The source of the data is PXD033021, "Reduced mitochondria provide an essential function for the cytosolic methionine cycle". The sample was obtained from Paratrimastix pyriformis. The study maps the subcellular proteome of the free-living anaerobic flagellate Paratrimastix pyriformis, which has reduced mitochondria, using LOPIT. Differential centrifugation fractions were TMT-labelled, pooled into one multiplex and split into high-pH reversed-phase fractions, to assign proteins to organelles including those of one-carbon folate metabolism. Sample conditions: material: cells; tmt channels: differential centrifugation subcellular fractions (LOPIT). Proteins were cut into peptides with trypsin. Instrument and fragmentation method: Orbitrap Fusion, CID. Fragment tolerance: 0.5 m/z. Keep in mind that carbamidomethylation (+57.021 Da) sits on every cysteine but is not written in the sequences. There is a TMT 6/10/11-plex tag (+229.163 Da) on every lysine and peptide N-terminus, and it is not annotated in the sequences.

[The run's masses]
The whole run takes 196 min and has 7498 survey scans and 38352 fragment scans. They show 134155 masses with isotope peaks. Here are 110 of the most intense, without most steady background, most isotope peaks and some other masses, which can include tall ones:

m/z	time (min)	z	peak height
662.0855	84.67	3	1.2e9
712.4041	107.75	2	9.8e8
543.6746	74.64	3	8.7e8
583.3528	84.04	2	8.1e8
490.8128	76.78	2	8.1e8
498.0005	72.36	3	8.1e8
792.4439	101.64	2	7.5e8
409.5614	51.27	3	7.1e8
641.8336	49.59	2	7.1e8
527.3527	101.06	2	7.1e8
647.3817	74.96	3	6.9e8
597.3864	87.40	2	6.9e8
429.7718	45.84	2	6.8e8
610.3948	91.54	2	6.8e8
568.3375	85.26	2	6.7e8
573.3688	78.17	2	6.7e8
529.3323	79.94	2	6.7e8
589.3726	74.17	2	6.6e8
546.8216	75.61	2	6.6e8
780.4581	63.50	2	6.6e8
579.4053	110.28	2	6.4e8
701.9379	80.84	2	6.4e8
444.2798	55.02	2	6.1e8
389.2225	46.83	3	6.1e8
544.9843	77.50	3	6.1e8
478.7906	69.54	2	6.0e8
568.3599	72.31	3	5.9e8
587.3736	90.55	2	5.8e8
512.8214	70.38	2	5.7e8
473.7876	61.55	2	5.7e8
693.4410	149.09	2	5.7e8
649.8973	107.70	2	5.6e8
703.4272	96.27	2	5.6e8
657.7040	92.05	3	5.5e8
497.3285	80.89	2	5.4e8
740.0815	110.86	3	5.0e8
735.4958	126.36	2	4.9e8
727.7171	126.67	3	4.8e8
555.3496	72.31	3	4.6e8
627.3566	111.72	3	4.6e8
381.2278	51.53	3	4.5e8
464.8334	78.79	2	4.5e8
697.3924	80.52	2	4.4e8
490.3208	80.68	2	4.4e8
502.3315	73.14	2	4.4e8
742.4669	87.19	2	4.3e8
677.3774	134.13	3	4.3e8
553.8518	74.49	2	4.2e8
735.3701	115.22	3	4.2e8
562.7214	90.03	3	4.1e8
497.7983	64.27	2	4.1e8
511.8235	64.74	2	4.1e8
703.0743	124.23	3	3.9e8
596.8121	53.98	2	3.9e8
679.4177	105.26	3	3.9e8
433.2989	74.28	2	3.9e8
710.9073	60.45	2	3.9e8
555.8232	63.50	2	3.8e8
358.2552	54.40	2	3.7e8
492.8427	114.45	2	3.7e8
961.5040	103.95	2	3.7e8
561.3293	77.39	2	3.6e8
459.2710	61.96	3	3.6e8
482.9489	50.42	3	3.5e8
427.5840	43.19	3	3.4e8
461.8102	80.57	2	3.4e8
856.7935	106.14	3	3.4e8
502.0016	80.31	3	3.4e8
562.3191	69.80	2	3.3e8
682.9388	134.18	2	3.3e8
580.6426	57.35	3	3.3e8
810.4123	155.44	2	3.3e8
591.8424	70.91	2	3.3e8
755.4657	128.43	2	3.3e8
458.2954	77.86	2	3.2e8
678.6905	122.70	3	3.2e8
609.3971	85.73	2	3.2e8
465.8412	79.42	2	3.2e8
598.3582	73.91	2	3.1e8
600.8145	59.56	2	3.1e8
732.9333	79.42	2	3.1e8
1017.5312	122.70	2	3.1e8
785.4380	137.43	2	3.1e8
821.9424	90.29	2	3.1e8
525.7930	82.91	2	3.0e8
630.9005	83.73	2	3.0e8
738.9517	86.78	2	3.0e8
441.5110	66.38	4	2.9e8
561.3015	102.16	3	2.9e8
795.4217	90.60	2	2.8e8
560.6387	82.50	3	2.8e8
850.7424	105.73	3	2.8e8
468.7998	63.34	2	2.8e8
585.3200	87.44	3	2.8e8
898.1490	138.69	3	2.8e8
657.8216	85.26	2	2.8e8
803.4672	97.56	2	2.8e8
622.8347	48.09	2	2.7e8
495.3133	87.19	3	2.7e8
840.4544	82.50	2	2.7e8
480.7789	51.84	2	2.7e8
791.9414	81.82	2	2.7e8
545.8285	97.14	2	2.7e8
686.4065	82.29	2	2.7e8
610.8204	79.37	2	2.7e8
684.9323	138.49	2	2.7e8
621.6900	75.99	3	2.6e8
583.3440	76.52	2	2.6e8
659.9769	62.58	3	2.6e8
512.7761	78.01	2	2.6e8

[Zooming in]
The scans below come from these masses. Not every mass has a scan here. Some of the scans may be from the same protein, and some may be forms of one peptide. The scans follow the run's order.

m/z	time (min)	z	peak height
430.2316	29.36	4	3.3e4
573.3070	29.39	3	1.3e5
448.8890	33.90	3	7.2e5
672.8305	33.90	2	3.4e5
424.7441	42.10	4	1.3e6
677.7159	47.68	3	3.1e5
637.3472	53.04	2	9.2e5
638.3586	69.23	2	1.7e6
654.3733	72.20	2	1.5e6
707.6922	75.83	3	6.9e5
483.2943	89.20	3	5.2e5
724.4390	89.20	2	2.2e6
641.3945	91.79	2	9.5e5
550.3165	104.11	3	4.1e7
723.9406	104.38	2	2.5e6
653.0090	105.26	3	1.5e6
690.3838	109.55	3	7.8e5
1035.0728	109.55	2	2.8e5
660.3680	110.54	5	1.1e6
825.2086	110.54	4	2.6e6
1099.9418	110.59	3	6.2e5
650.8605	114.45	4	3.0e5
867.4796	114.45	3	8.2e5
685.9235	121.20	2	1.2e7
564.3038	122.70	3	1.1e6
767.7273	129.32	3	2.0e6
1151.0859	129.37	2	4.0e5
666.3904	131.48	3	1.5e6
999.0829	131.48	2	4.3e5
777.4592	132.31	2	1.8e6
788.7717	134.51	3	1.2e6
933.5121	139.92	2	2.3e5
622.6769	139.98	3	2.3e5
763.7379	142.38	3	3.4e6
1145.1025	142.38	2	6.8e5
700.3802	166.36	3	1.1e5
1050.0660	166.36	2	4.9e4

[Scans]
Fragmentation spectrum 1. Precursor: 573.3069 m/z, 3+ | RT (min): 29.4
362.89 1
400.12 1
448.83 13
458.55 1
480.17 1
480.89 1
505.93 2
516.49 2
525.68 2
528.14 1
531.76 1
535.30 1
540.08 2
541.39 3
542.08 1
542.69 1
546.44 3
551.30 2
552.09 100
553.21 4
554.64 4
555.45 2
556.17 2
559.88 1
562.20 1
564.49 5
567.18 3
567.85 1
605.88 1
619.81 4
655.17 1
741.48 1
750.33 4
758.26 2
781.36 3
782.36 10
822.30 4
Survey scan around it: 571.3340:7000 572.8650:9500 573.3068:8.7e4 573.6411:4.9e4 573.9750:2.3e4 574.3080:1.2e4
Best match: KHGDNVEAM[+15.9949]SR
How sure: 99%
From: Nucleolar protein 16 (PAPYR_10431, A0ABQ8U613)
Fragment assignments: 448.83 is b4^2+, 822.30 is y7, 619.81 is b7^2+, 781.36 is b3, 546.44 is b6-H2O^2+

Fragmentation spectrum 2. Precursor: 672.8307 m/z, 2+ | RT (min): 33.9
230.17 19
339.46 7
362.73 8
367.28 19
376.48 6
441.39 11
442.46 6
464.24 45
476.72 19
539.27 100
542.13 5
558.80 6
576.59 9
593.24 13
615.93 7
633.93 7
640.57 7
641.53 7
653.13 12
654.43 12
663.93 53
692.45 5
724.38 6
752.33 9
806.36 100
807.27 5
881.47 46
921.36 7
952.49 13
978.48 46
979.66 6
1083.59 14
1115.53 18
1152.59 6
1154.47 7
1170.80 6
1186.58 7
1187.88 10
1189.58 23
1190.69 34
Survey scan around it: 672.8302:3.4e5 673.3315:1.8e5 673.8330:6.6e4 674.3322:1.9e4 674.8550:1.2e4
Best match: HGDNVEAMSR
How sure: 99%
From: Nucleolar protein 16 (PAPYR_10431, A0ABQ8U613)
Fragment assignments: 806.36 is y7, 539.27 is b3, 663.93 is p-H2O^2+, 881.47 is b6, 978.48 is y9, 464.24 is y4, 476.72 is b7^2+, 367.28 is b1, 1083.59 is b8, 952.49 is b7, 593.24 is y5, 653.13 is b4, 441.39 is b6^2+, 752.33 is b5, 921.36 is y8, 979.66 is y9 isotope, 724.38 is a5, 1152.59 is b9-H2O, 807.27 is y7 isotope, 692.45 is y6

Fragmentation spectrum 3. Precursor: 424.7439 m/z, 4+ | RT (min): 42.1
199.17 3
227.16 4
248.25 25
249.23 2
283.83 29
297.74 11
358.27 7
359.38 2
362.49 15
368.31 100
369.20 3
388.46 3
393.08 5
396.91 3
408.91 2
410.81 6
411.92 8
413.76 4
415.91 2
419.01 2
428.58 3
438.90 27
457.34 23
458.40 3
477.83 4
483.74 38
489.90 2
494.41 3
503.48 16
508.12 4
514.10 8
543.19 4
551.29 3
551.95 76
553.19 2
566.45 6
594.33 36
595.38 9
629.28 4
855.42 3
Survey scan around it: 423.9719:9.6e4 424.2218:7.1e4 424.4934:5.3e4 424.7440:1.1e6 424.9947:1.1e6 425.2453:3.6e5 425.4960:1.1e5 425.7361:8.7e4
Best match: no reliable match

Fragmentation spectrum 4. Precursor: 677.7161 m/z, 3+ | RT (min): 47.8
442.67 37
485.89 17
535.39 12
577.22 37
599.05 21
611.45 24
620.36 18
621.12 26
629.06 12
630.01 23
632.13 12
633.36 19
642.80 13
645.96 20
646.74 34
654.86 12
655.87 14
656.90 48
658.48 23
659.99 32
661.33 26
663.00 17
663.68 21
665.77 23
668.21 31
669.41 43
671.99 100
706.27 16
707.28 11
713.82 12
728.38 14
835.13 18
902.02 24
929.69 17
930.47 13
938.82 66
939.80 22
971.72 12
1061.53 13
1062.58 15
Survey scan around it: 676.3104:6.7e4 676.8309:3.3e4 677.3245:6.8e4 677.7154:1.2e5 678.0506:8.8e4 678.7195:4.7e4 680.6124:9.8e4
Best match: KAPQSPEEESNK
How sure: 99%
From: Nucleolar protein 16 (PAPYR_10431, A0ABQ8U613)
Fragment assignments: 671.99 is p-H2O^3+, 442.67 is b4^2+, 577.22 is y3, 658.48 is b2, 599.05 is b7^2+, 663.68 is b8^2+, 485.89 is b5^2+, 706.27 is y4, 1061.53 is y7

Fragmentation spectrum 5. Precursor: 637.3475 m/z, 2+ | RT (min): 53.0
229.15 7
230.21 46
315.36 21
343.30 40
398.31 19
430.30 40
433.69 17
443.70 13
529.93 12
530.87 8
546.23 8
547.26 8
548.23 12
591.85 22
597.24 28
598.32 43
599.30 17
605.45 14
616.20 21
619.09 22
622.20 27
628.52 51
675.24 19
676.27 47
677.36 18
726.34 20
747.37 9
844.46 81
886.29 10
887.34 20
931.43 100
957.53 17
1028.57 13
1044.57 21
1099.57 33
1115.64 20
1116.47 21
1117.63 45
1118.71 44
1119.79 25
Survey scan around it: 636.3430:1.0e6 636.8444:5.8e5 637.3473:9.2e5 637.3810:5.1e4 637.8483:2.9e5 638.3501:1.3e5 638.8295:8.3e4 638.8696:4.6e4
Best match: LSPAQCAAAR
How sure: 99%
From: Ubiquitin-like domain-containing protein (PAPYR_9756, A0ABQ8U7J8)
Fragment assignments: 931.43 is y9, 844.46 is y8, 628.52 is p-H2O^2+, 676.27 is y6, 598.32 is b4, 343.30 is b1, 430.30 is b2, 1099.57 is b9, 315.36 is a1, 726.34 is b5, 677.36 is y6 isotope, 957.53 is b7, 599.30 is b4 isotope, 1028.57 is b8, 548.23 is y5, 747.37 is y7, 229.15 is y2-NH3

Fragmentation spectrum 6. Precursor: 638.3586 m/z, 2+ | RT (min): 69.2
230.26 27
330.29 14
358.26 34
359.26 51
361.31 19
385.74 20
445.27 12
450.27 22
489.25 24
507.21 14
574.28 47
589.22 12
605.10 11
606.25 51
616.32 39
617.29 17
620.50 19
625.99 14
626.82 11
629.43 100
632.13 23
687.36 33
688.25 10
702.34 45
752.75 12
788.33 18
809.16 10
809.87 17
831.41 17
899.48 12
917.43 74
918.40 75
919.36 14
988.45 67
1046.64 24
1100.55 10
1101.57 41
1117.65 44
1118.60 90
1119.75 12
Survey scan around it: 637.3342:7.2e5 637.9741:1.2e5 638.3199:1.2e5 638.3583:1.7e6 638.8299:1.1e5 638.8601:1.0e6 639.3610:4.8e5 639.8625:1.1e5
Best match: QSELTEAIR
How sure: 99%
From: Mitochondrial Rho GTPase 1 (PAPYR_2826, A0ABQ8UR30)
Fragment assignments: 629.43 is p-H2O^2+, 918.40 is y8, 917.43 is b6, 988.45 is b7, 359.26 is y3, 574.28 is b3, 702.34 is y6, 1101.57 is b8, 358.26 is b1, 687.36 is b4, 788.33 is b5, 831.41 is y7, 330.29 is a1, 919.36 is y8 isotope, 899.48 is b6-H2O, 445.27 is b2, 589.22 is y5, 688.25 is b4 isotope

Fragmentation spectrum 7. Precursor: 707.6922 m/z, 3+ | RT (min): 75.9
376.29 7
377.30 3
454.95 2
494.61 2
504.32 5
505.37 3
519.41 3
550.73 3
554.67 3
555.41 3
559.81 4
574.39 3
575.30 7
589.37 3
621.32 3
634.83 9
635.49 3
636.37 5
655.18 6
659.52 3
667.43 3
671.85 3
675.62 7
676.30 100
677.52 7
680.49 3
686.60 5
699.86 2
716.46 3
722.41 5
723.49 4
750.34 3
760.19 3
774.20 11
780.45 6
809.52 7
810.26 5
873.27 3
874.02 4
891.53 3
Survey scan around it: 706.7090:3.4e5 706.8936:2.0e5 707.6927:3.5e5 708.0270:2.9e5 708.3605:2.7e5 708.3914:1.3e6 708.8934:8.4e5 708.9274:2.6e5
Best match: EGHNIQEACMFAQK
How sure: 99%
From: Mitochondrial Rho GTPase 1 (PAPYR_2826, A0ABQ8UR30)
Fragment assignments: 774.20 is b11^2+, 634.83 is b9^2+, 376.29 is y1, 575.30 is y3, 780.45 is b5, 722.41 is y4, 504.32 is y2, 667.43 is b4, 377.30 is y1 isotope

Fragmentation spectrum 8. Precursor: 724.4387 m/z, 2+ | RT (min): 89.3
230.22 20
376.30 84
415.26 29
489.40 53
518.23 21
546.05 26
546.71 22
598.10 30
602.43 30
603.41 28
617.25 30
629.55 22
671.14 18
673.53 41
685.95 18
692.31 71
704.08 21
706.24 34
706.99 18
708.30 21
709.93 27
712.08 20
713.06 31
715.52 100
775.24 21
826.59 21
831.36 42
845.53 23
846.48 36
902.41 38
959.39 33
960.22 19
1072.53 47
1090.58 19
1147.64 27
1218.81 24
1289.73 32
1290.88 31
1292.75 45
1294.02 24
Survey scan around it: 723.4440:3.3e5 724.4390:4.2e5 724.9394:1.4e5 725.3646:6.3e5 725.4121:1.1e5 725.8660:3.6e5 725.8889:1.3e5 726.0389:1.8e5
Best match: ANMASAAIIK
How sure: 99%
From: BRCT domain-containing protein (PAPYR_918, A0ABQ8UT53)
Fragment assignments: 715.52 is p-H2O^2+, 376.30 is y1, 489.40 is y2, 1072.53 is b9, 831.36 is y6, 673.53 is y4, 902.41 is y7, 846.48 is b7, 959.39 is b8, 617.25 is b4, 602.43 is y3, 415.26 is b2, 1147.64 is y9, 546.05 is b3, 775.24 is b6, 518.23 is a3, 960.22 is b8 isotope

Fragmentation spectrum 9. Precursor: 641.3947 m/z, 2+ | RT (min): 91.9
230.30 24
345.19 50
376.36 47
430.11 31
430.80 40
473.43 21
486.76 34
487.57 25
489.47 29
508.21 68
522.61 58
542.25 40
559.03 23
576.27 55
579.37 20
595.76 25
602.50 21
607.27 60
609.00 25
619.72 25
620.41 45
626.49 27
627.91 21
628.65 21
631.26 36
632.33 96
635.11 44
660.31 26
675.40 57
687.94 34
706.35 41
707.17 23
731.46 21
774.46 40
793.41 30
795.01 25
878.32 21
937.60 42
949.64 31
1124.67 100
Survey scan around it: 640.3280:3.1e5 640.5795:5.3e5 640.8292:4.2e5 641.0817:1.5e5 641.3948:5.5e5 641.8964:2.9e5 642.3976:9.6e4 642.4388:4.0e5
Best match: DYVSVLK
How sure: 65%
Lower-ranked matches: DYVVSLK - 10%; something else - 25%
The order of two neighbouring residues is in doubt.
From: C2H2-type domain-containing protein (PAPYR_8025, A0ABQ8UBQ6), if the peptide is right
Fragment assignments for the leading candidate: 632.33 is p-H2O^2+, 508.21 is b2, 607.27 is b3, 675.40 is y4, 345.19 is b1, 376.36 is y1, 937.60 is y6, 774.46 is y5, 793.41 is b5, 489.47 is y2, 579.37 is a3

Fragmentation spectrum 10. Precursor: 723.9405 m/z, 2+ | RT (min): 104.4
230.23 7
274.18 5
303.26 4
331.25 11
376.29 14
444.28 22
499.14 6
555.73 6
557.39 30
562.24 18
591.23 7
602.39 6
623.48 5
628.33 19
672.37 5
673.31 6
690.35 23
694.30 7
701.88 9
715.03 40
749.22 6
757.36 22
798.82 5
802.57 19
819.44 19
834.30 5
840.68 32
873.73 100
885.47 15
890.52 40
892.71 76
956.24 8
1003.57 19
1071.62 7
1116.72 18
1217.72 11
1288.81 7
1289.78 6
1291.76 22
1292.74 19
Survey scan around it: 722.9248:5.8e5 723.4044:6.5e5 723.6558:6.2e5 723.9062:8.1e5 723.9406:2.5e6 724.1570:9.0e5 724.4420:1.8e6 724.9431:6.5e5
Best match: TLLAEQWK
How sure: 99%
From: Replication factor C subunit 2 (PAPYR_4959, A0ABQ8UL48)
Fragment assignments: 715.03 is p-H2O^2+, 890.52 is y5, 557.39 is b3, 690.35 is y3, 757.36 is b5, 444.28 is b2, 819.44 is y4, 628.33 is b4, 1003.57 is y6, 562.24 is y2, 1116.72 is y7, 885.47 is b6, 376.29 is y1, 331.25 is b1, 1071.62 is b7, 673.31 is y3-NH3, 672.37 is y3-H2O, 303.26 is a1

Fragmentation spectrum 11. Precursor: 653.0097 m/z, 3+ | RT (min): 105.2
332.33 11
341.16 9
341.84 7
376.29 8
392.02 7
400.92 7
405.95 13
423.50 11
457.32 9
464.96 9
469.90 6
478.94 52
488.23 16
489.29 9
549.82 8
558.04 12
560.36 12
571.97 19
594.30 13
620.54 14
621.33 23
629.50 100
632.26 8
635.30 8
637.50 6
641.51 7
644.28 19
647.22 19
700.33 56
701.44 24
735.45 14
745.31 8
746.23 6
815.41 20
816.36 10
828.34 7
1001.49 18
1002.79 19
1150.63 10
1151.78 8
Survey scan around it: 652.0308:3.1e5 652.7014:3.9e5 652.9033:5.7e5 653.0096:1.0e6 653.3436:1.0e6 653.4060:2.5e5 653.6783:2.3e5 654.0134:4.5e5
Best match: NLHSFQWDPDLTVR
How sure: 99%
From: Nucleolar protein 16 (PAPYR_10431, A0ABQ8U613)
Fragment assignments: 629.50 is b8^2+, 700.33 is y6, 478.94 is b6^2+, 701.44 is y6 isotope, 815.41 is y7, 647.22 is p-H2O^3+, 571.97 is b7^2+, 1001.49 is y8, 488.23 is y4, 735.45 is b10^2+, 594.30 is b3, 816.36 is y7 isotope, 457.32 is b2, 341.16 is b4^2+, 828.34 is b5

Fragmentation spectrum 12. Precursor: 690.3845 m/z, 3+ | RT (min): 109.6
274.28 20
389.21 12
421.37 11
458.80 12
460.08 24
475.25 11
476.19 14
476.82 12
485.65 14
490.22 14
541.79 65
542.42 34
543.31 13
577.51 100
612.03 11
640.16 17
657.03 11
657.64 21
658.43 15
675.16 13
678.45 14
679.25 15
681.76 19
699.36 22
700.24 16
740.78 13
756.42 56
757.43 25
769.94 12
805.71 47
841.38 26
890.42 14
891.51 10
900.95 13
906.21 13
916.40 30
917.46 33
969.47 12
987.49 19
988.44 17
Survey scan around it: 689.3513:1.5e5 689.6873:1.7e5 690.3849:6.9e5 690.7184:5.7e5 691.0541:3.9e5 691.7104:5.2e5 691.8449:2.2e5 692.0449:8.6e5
Best match: ILVANTQLACGPAAADVR
How sure: 99%
From: NAD-dependent epimerase/dehydratase family protein (PAPYR_2414, A0ABQ8USP5)
Fragment assignments: 577.51 is b9^2+, 541.79 is b8^2+ or y11-H2O^2+, 756.42 is y8, 805.71 is b14^2+, 916.40 is y9, 841.38 is b6 or b15^2+, 757.43 is y8 isotope, 460.08 is y4, 699.36 is y7, 657.64 is b10^2+, 274.28 is y2, 987.49 is y10, 769.94 is b13^2+, 458.80 is y9^2+, 969.47 is y10-H2O or b7, 389.21 is y3

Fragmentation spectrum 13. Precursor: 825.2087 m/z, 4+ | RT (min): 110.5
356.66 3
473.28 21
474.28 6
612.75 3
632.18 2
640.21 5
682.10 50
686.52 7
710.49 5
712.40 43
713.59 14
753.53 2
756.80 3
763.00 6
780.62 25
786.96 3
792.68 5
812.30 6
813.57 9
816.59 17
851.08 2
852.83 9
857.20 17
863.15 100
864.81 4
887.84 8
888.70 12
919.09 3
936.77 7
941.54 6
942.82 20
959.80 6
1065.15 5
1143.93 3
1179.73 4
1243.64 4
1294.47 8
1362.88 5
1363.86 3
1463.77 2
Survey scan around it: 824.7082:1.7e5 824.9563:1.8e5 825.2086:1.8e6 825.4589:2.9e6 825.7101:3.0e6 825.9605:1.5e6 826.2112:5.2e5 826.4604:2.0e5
Best match: KFEDEGVVPPFAPNAAGTAQTPAAPK
How sure: 90%
From: BRCT domain-containing protein (PAPYR_918, A0ABQ8UT53)
Fragment assignments: 682.10 is b8^2+, 712.40 is y5, 473.28 is y2, 713.59 is y5 isotope, 852.83 is b11^2+, 813.57 is y6, 936.77 is b13^2+, 941.54 is y7, 474.28 is y2 isotope, 1362.88 is b8, 1363.86 is b8 isotope, 356.66 is y5^2+, 753.53 is y14-H2O^2+

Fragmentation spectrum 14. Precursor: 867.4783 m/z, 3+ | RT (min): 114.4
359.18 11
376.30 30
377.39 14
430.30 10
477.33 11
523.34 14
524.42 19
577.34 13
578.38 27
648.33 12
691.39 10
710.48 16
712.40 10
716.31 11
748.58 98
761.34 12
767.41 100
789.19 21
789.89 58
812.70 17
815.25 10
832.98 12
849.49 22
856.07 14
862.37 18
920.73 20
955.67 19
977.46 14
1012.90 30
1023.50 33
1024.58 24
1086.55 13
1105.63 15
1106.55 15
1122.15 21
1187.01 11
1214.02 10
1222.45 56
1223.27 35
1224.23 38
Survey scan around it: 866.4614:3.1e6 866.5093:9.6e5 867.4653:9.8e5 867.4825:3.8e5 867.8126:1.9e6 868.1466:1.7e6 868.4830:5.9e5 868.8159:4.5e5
Best match: EAFALFDKDQDGNITTK
How sure: 99%
From: Calmodulin-related protein (PAPYR_9594, A0ABQ8UCR8)
Fragment assignments: 748.58 is b9^2+, 789.89 is y10^2+, 1023.50 is b7, 376.30 is y1, 1012.90 is y14^2+, 578.38 is y3, 1024.58 is b7 isotope, 920.73 is y12^2+, 955.67 is b13^2+, 812.70 is b10^2+, 1105.63 is y8, 977.46 is y7, 1086.55 is y15^2+, 577.34 is b3, 761.34 is b5, 648.33 is b4, 359.18 is b1, 477.33 is y2, 430.30 is b2, 691.39 is y4 or b8^2+

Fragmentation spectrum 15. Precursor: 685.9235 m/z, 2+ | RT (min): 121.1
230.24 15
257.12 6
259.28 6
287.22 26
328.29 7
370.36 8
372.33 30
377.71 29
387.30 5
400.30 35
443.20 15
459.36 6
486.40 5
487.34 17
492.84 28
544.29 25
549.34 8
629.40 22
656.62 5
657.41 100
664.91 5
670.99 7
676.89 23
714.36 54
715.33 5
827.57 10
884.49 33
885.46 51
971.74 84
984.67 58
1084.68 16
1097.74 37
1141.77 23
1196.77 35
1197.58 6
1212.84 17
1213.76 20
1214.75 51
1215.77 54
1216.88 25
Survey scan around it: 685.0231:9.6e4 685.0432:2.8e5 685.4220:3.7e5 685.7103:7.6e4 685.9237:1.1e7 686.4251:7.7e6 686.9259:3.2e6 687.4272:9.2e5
Best match: GISGLPMVIVR
How sure: 99%
From: NAD-dependent epimerase/dehydratase family protein (PAPYR_2414, A0ABQ8USP5)
Fragment assignments: 657.41 is b5, 971.74 is y9, 984.67 is b8, 714.36 is y6, 885.46 is b7, 1097.74 is b9, 400.30 is b2, 1196.77 is b10, 884.49 is y8, 372.33 is a2, 287.22 is b1, 544.29 is b4, 676.89 is p-H2O^2+, 629.40 is a5, 487.34 is b3, 1084.68 is y10, 443.20 is y8^2+, 827.57 is y7, 370.36 is y3-NH3, 257.12 is y2-NH3, 1197.58 is b10 isotope, 259.28 is a1, 459.36 is a3, 387.30 is y3, 715.33 is y6 isotope, 486.40 is y4

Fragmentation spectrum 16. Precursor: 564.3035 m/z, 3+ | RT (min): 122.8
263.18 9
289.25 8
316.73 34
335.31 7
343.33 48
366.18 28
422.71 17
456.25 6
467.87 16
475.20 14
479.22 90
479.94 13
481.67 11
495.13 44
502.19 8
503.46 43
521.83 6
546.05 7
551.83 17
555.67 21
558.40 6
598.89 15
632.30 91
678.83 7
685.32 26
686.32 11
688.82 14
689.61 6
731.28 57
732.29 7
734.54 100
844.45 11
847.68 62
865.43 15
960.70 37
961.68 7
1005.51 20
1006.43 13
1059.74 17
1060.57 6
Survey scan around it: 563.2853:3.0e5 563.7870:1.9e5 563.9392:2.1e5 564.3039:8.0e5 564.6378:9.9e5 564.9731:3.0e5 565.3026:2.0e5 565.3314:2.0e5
Best match: LIYDILVHCCR
How sure: 99%
From: Replication factor C subunit 2 (PAPYR_4959, A0ABQ8UL48)
Fragment assignments: 734.54 is b4, 632.30 is y4, 479.22 is y7^2+, 847.68 is b5, 731.28 is y5, 343.33 is b1, 495.13 is y3, 960.70 is b6, 316.73 is y4^2+, 366.18 is y5^2+, 422.71 is y6^2+, 1059.74 is b7, 598.89 is b8^2+, 844.45 is y6, 732.29 is y5 isotope, 335.31 is y2, 961.68 is b6 isotope, 678.83 is b9^2+, 558.40 is p-H2O^3+, 1060.57 is b7 isotope

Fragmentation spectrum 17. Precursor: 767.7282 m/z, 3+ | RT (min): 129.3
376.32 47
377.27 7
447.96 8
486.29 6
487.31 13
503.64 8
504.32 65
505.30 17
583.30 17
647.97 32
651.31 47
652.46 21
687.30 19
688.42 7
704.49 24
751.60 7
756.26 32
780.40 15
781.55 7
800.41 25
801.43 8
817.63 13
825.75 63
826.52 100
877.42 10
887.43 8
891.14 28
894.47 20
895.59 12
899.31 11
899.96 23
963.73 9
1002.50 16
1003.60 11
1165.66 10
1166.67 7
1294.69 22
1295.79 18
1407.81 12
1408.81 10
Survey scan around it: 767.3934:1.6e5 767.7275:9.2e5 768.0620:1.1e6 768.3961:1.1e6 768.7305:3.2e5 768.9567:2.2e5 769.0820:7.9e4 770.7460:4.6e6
Best match: DGDGILSDYELNEFQK
How sure: 99%
From: Mitochondrial Rho GTPase 1 (PAPYR_2826, A0ABQ8UR30)
Fragment assignments: 504.32 is y2, 825.75 is b13^2+, 376.32 is y1, 651.31 is y3, 647.97 is b10^2+, 800.41 is b6, 704.49 is b11^2+, 1294.69 is b10, 652.46 is y3 isotope, 894.47 is y5, 687.30 is b5, 1295.79 is b10 isotope, 583.30 is b9^2+, 505.30 is y2 isotope, 1002.50 is b8, 780.40 is y4, 487.31 is y2-NH3, 1407.81 is b11, 895.59 is y5 isotope, 899.31 is b14^2+, 1003.60 is b8 isotope, 1408.81 is b11 isotope, 1165.66 is b9, 877.42 is y5-NH3, 963.73 is b15^2+, 801.43 is b6 isotope, 447.96 is y5^2+, 887.43 is b7, 751.60 is y10^2+, 688.42 is b5 isotope, 781.55 is y4 isotope, 377.27 is y1 isotope, 1166.67 is b9 isotope, 486.29 is y2-H2O

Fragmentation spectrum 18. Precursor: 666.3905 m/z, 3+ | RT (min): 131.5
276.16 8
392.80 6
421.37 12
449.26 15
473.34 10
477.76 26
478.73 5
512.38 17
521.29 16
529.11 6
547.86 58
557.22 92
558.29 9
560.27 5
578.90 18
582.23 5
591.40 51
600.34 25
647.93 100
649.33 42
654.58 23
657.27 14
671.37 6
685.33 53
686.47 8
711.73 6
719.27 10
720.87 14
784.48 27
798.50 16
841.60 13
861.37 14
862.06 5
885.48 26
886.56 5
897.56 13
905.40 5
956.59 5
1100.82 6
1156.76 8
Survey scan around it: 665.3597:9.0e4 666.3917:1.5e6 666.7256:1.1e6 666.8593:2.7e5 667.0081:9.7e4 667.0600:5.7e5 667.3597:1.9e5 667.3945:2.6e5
Best match: VQDVILGSASLQPLATR
How sure: 99%
From: NAD-dependent epimerase/dehydratase family protein (PAPYR_2414, A0ABQ8USP5)
Fragment assignments: 647.93 is b11-H2O^2+, 557.22 is y5 or b9^2+, 547.86 is b9-H2O^2+, 685.33 is y6, 591.40 is b10-H2O^2+, 784.48 is b5, 885.48 is y8, 477.76 is b7^2+, 600.34 is b10^2+, 512.38 is b8-H2O^2+, 521.29 is b8^2+, 798.50 is y7, 449.26 is b6^2+, 657.27 is b11^2+, 861.37 is b15^2+, 720.87 is b12^2+, 897.56 is b6, 276.16 is y2, 686.47 is y6 isotope, 671.37 is b4, 392.80 is b5^2+, 886.56 is y8 isotope, 956.59 is y9

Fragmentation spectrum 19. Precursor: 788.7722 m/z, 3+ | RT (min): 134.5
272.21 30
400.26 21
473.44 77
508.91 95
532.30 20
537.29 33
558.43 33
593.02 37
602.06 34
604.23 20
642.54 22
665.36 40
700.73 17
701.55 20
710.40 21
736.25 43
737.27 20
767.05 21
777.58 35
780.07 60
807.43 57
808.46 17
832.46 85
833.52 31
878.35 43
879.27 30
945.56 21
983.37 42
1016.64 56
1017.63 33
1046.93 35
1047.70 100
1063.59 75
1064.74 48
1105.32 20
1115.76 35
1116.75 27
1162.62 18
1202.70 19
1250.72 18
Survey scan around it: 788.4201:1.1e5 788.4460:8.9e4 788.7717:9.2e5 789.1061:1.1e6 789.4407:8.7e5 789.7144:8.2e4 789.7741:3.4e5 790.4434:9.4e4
Best match: QFVLDLAVSVGQAAAQHQPR
How sure: 99%
From: NAD-dependent epimerase/dehydratase family protein (PAPYR_2414, A0ABQ8USP5)
Fragment assignments: 832.46 is b5, 1063.59 is y10, 807.43 is y7, 1016.64 is b7, 1064.74 is y10 isotope, 878.35 is y8, 736.25 is y6, 983.37 is b17^2+, 665.36 is y5, 1046.93 is b18^2+, 1115.76 is b8, 1017.63 is b7 isotope, 537.29 is y4, 833.52 is b5 isotope, 272.21 is y2, 879.27 is y8 isotope, 1116.75 is b8 isotope, 642.54 is b10-H2O^2+, 945.56 is b6, 767.05 is y15^2+, 710.40 is y14^2+, 400.26 is y3, 701.55 is y14-H2O^2+, 532.30 is y10^2+, 737.27 is y6 isotope, 1202.70 is b9, 1162.62 is y11, 808.46 is y7 isotope

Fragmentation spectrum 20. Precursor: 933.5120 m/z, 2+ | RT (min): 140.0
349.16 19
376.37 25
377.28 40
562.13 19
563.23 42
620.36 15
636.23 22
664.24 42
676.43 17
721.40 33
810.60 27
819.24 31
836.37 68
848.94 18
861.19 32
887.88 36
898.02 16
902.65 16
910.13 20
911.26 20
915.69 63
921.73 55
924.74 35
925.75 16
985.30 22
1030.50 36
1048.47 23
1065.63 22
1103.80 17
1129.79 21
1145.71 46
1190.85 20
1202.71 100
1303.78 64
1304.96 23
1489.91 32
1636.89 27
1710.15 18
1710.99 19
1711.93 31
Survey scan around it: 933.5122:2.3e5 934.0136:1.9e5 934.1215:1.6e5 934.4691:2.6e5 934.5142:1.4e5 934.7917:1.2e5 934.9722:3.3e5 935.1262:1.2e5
Best match: FWTGPLVCNWK
How sure: 99%
From: Argonaute binding protein 2 (PAPYR_4160, A0ABQ8UPY2)
Fragment assignments: 1202.71 is y8, 836.37 is y4, 1303.78 is y9, 1145.71 is y7, 664.24 is b3, 563.23 is b2, 377.28 is b1, 1030.50 is b7, 924.74 is p-H2O^2+, 721.40 is b4, 1489.91 is y10, 376.37 is y1, 1304.96 is y9 isotope, 1048.47 is y6, 636.23 is a3, 1190.85 is b8, 562.13 is y2, 349.16 is a1, 676.43 is y3

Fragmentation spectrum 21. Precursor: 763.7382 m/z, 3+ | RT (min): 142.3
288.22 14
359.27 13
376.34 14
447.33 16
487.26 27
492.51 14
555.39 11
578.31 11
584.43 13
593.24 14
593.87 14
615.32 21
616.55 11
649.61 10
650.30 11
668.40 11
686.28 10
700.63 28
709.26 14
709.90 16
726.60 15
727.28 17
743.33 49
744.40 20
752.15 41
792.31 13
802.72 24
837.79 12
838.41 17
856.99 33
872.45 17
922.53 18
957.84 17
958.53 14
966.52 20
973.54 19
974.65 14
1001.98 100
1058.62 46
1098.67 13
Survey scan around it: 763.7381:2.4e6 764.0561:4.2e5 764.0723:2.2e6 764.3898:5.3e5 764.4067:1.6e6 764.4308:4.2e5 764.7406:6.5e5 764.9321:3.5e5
Best match: LVILDEADSMTEGAQQALR
How sure: 99%
From: Replication factor C subunit 2 (PAPYR_4959, A0ABQ8UL48)
Fragment assignments: 1001.98 is b17^2+, 743.33 is y7, 487.26 is y4, 615.32 is y5, 744.40 is y7 isotope, 973.54 is y9, 872.45 is y8, 838.41 is b14^2+, 593.24 is b9^2+, 288.22 is y2, 709.26 is b11^2+, 974.65 is y9 isotope, 584.43 is b9-H2O^2+, 1098.67 is b8, 359.27 is y3, 555.39 is b3, 668.40 is b4 or y6-H2O, 686.28 is y6

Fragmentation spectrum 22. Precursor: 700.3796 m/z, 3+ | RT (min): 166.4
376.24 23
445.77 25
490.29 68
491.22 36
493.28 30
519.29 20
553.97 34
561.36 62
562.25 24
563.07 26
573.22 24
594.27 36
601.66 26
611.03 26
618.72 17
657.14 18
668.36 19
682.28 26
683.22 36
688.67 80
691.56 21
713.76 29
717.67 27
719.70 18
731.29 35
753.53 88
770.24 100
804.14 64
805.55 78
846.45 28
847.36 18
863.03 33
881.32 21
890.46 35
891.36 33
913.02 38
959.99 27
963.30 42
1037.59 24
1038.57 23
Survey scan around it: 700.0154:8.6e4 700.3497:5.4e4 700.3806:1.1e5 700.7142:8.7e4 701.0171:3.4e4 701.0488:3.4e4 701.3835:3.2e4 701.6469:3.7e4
Best match: LSYILAFSEDGIADVTR
How sure: 90%
From: Ubiquitin-like domain-containing protein (PAPYR_9756, A0ABQ8U7J8)
Fragment assignments: 770.24 is b12^2+, 805.55 is b13^2+, 490.29 is y4, 561.36 is y5, 963.30 is b16^2+, 890.46 is b6, 731.29 is y7, 553.97 is b8-H2O^2+, 863.03 is b14^2+, 713.76 is b11^2+, 846.45 is y8, 563.07 is b8^2+, 562.25 is y5 isotope, 1037.59 is b7, 847.36 is y8 isotope

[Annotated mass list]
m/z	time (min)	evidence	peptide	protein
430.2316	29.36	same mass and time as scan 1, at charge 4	KHGDNVEAM[+15.9949]SR	Nucleolar protein 16 (A0ABQ8U613)
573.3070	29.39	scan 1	KHGDNVEAM[+15.9949]SR	Nucleolar protein 16 (A0ABQ8U613)
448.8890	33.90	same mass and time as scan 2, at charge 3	HGDNVEAMSR	Nucleolar protein 16 (A0ABQ8U613)
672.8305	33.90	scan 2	HGDNVEAMSR	Nucleolar protein 16 (A0ABQ8U613)
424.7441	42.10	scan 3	unknown	-
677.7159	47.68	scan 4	KAPQSPEEESNK	Nucleolar protein 16 (A0ABQ8U613)
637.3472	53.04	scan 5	LSPAQCAAAR	Ubiquitin-like domain-containing protein (A0ABQ8U7J8)
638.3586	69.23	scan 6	QSELTEAIR	Mitochondrial Rho GTPase 1 (A0ABQ8UR30)
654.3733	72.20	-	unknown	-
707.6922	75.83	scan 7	EGHNIQEACMFAQK	Mitochondrial Rho GTPase 1 (A0ABQ8UR30)
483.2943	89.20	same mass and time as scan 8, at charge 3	ANMASAAIIK	BRCT domain-containing protein (A0ABQ8UT53)
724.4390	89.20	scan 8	ANMASAAIIK	BRCT domain-containing protein (A0ABQ8UT53)
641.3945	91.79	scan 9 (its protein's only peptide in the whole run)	DYVSVLK (uncertain)	C2H2-type domain-containing protein (A0ABQ8UBQ6), if the peptide is right (rests on one peptide)
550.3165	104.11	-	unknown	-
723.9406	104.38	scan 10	TLLAEQWK	Replication factor C subunit 2 (A0ABQ8UL48)
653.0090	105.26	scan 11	NLHSFQWDPDLTVR	Nucleolar protein 16 (A0ABQ8U613)
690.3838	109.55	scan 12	ILVANTQLACGPAAADVR	NAD-dependent epimerase/dehydratase family protein (A0ABQ8USP5)
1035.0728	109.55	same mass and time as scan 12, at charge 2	ILVANTQLACGPAAADVR	NAD-dependent epimerase/dehydratase family protein (A0ABQ8USP5)
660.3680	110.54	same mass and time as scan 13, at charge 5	KFEDEGVVPPFAPNAAGTAQTPAAPK	BRCT domain-containing protein (A0ABQ8UT53)
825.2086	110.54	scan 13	KFEDEGVVPPFAPNAAGTAQTPAAPK	BRCT domain-containing protein (A0ABQ8UT53)
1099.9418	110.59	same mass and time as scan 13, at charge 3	KFEDEGVVPPFAPNAAGTAQTPAAPK	BRCT domain-containing protein (A0ABQ8UT53)
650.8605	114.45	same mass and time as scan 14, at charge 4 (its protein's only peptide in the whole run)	EAFALFDKDQDGNITTK	Calmodulin-related protein (A0ABQ8UCR8) (rests on one peptide)
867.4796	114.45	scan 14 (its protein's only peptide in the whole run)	EAFALFDKDQDGNITTK	Calmodulin-related protein (A0ABQ8UCR8) (rests on one peptide)
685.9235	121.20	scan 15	GISGLPMVIVR	NAD-dependent epimerase/dehydratase family protein (A0ABQ8USP5)
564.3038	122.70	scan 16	LIYDILVHCCR	Replication factor C subunit 2 (A0ABQ8UL48)
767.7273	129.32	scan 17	DGDGILSDYELNEFQK	Mitochondrial Rho GTPase 1 (A0ABQ8UR30)
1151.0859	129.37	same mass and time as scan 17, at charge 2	DGDGILSDYELNEFQK	Mitochondrial Rho GTPase 1 (A0ABQ8UR30)
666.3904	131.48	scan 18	VQDVILGSASLQPLATR	NAD-dependent epimerase/dehydratase family protein (A0ABQ8USP5)
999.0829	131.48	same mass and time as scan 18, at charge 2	VQDVILGSASLQPLATR	NAD-dependent epimerase/dehydratase family protein (A0ABQ8USP5)
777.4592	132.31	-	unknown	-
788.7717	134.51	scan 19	QFVLDLAVSVGQAAAQHQPR	NAD-dependent epimerase/dehydratase family protein (A0ABQ8USP5)
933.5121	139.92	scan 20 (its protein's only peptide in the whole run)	FWTGPLVCNWK	Argonaute binding protein 2 (A0ABQ8UPY2) (rests on one peptide)
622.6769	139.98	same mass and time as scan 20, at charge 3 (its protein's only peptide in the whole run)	FWTGPLVCNWK	Argonaute binding protein 2 (A0ABQ8UPY2) (rests on one peptide)
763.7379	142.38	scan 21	LVILDEADSMTEGAQQALR	Replication factor C subunit 2 (A0ABQ8UL48)
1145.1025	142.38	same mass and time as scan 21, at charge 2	LVILDEADSMTEGAQQALR	Replication factor C subunit 2 (A0ABQ8UL48)
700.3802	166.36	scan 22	LSYILAFSEDGIADVTR	Ubiquitin-like domain-containing protein (A0ABQ8U7J8)
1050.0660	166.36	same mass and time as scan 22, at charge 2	LSYILAFSEDGIADVTR	Ubiquitin-like domain-containing protein (A0ABQ8U7J8)

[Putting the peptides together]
- Scans 1, 2, 4 and 11: 4 peptides of Nucleolar protein 16 (PAPYR_10431, A0ABQ8U613). These scans cover residues 43-56, 122-133 and 206-216 of its 334 residues.
- Scans 5 and 22: 2 peptides of Ubiquitin-like domain-containing protein (PAPYR_9756, A0ABQ8U7J8). These scans cover residues 412-428 and 464-473 of its 531 residues.
- Scans 6, 7 and 17: 3 peptides of Mitochondrial Rho GTPase 1 (PAPYR_2826, A0ABQ8UR30). These scans cover residues 159-172, 207-222 and 243-251 of its 450 residues.
- Scans 8 and 13: 2 peptides of BRCT domain-containing protein (PAPYR_918, A0ABQ8UT53). These scans cover residues 285-310 and 412-421 of its 436 residues.
- Scans 10, 16 and 21: 3 peptides of Replication factor C subunit 2 (PAPYR_4959, A0ABQ8UL48). These scans cover residues 1828-1835, 1873-1891 and 1998-2008 of its 2144 residues.
- Scans 12, 15, 18 and 19: 4 peptides of NAD-dependent epimerase/dehydratase family protein (PAPYR_2414, A0ABQ8USP5). These scans cover residues 5634-5653, 5696-5706, 6598-6615 and 6830-6846 of its 6895 residues.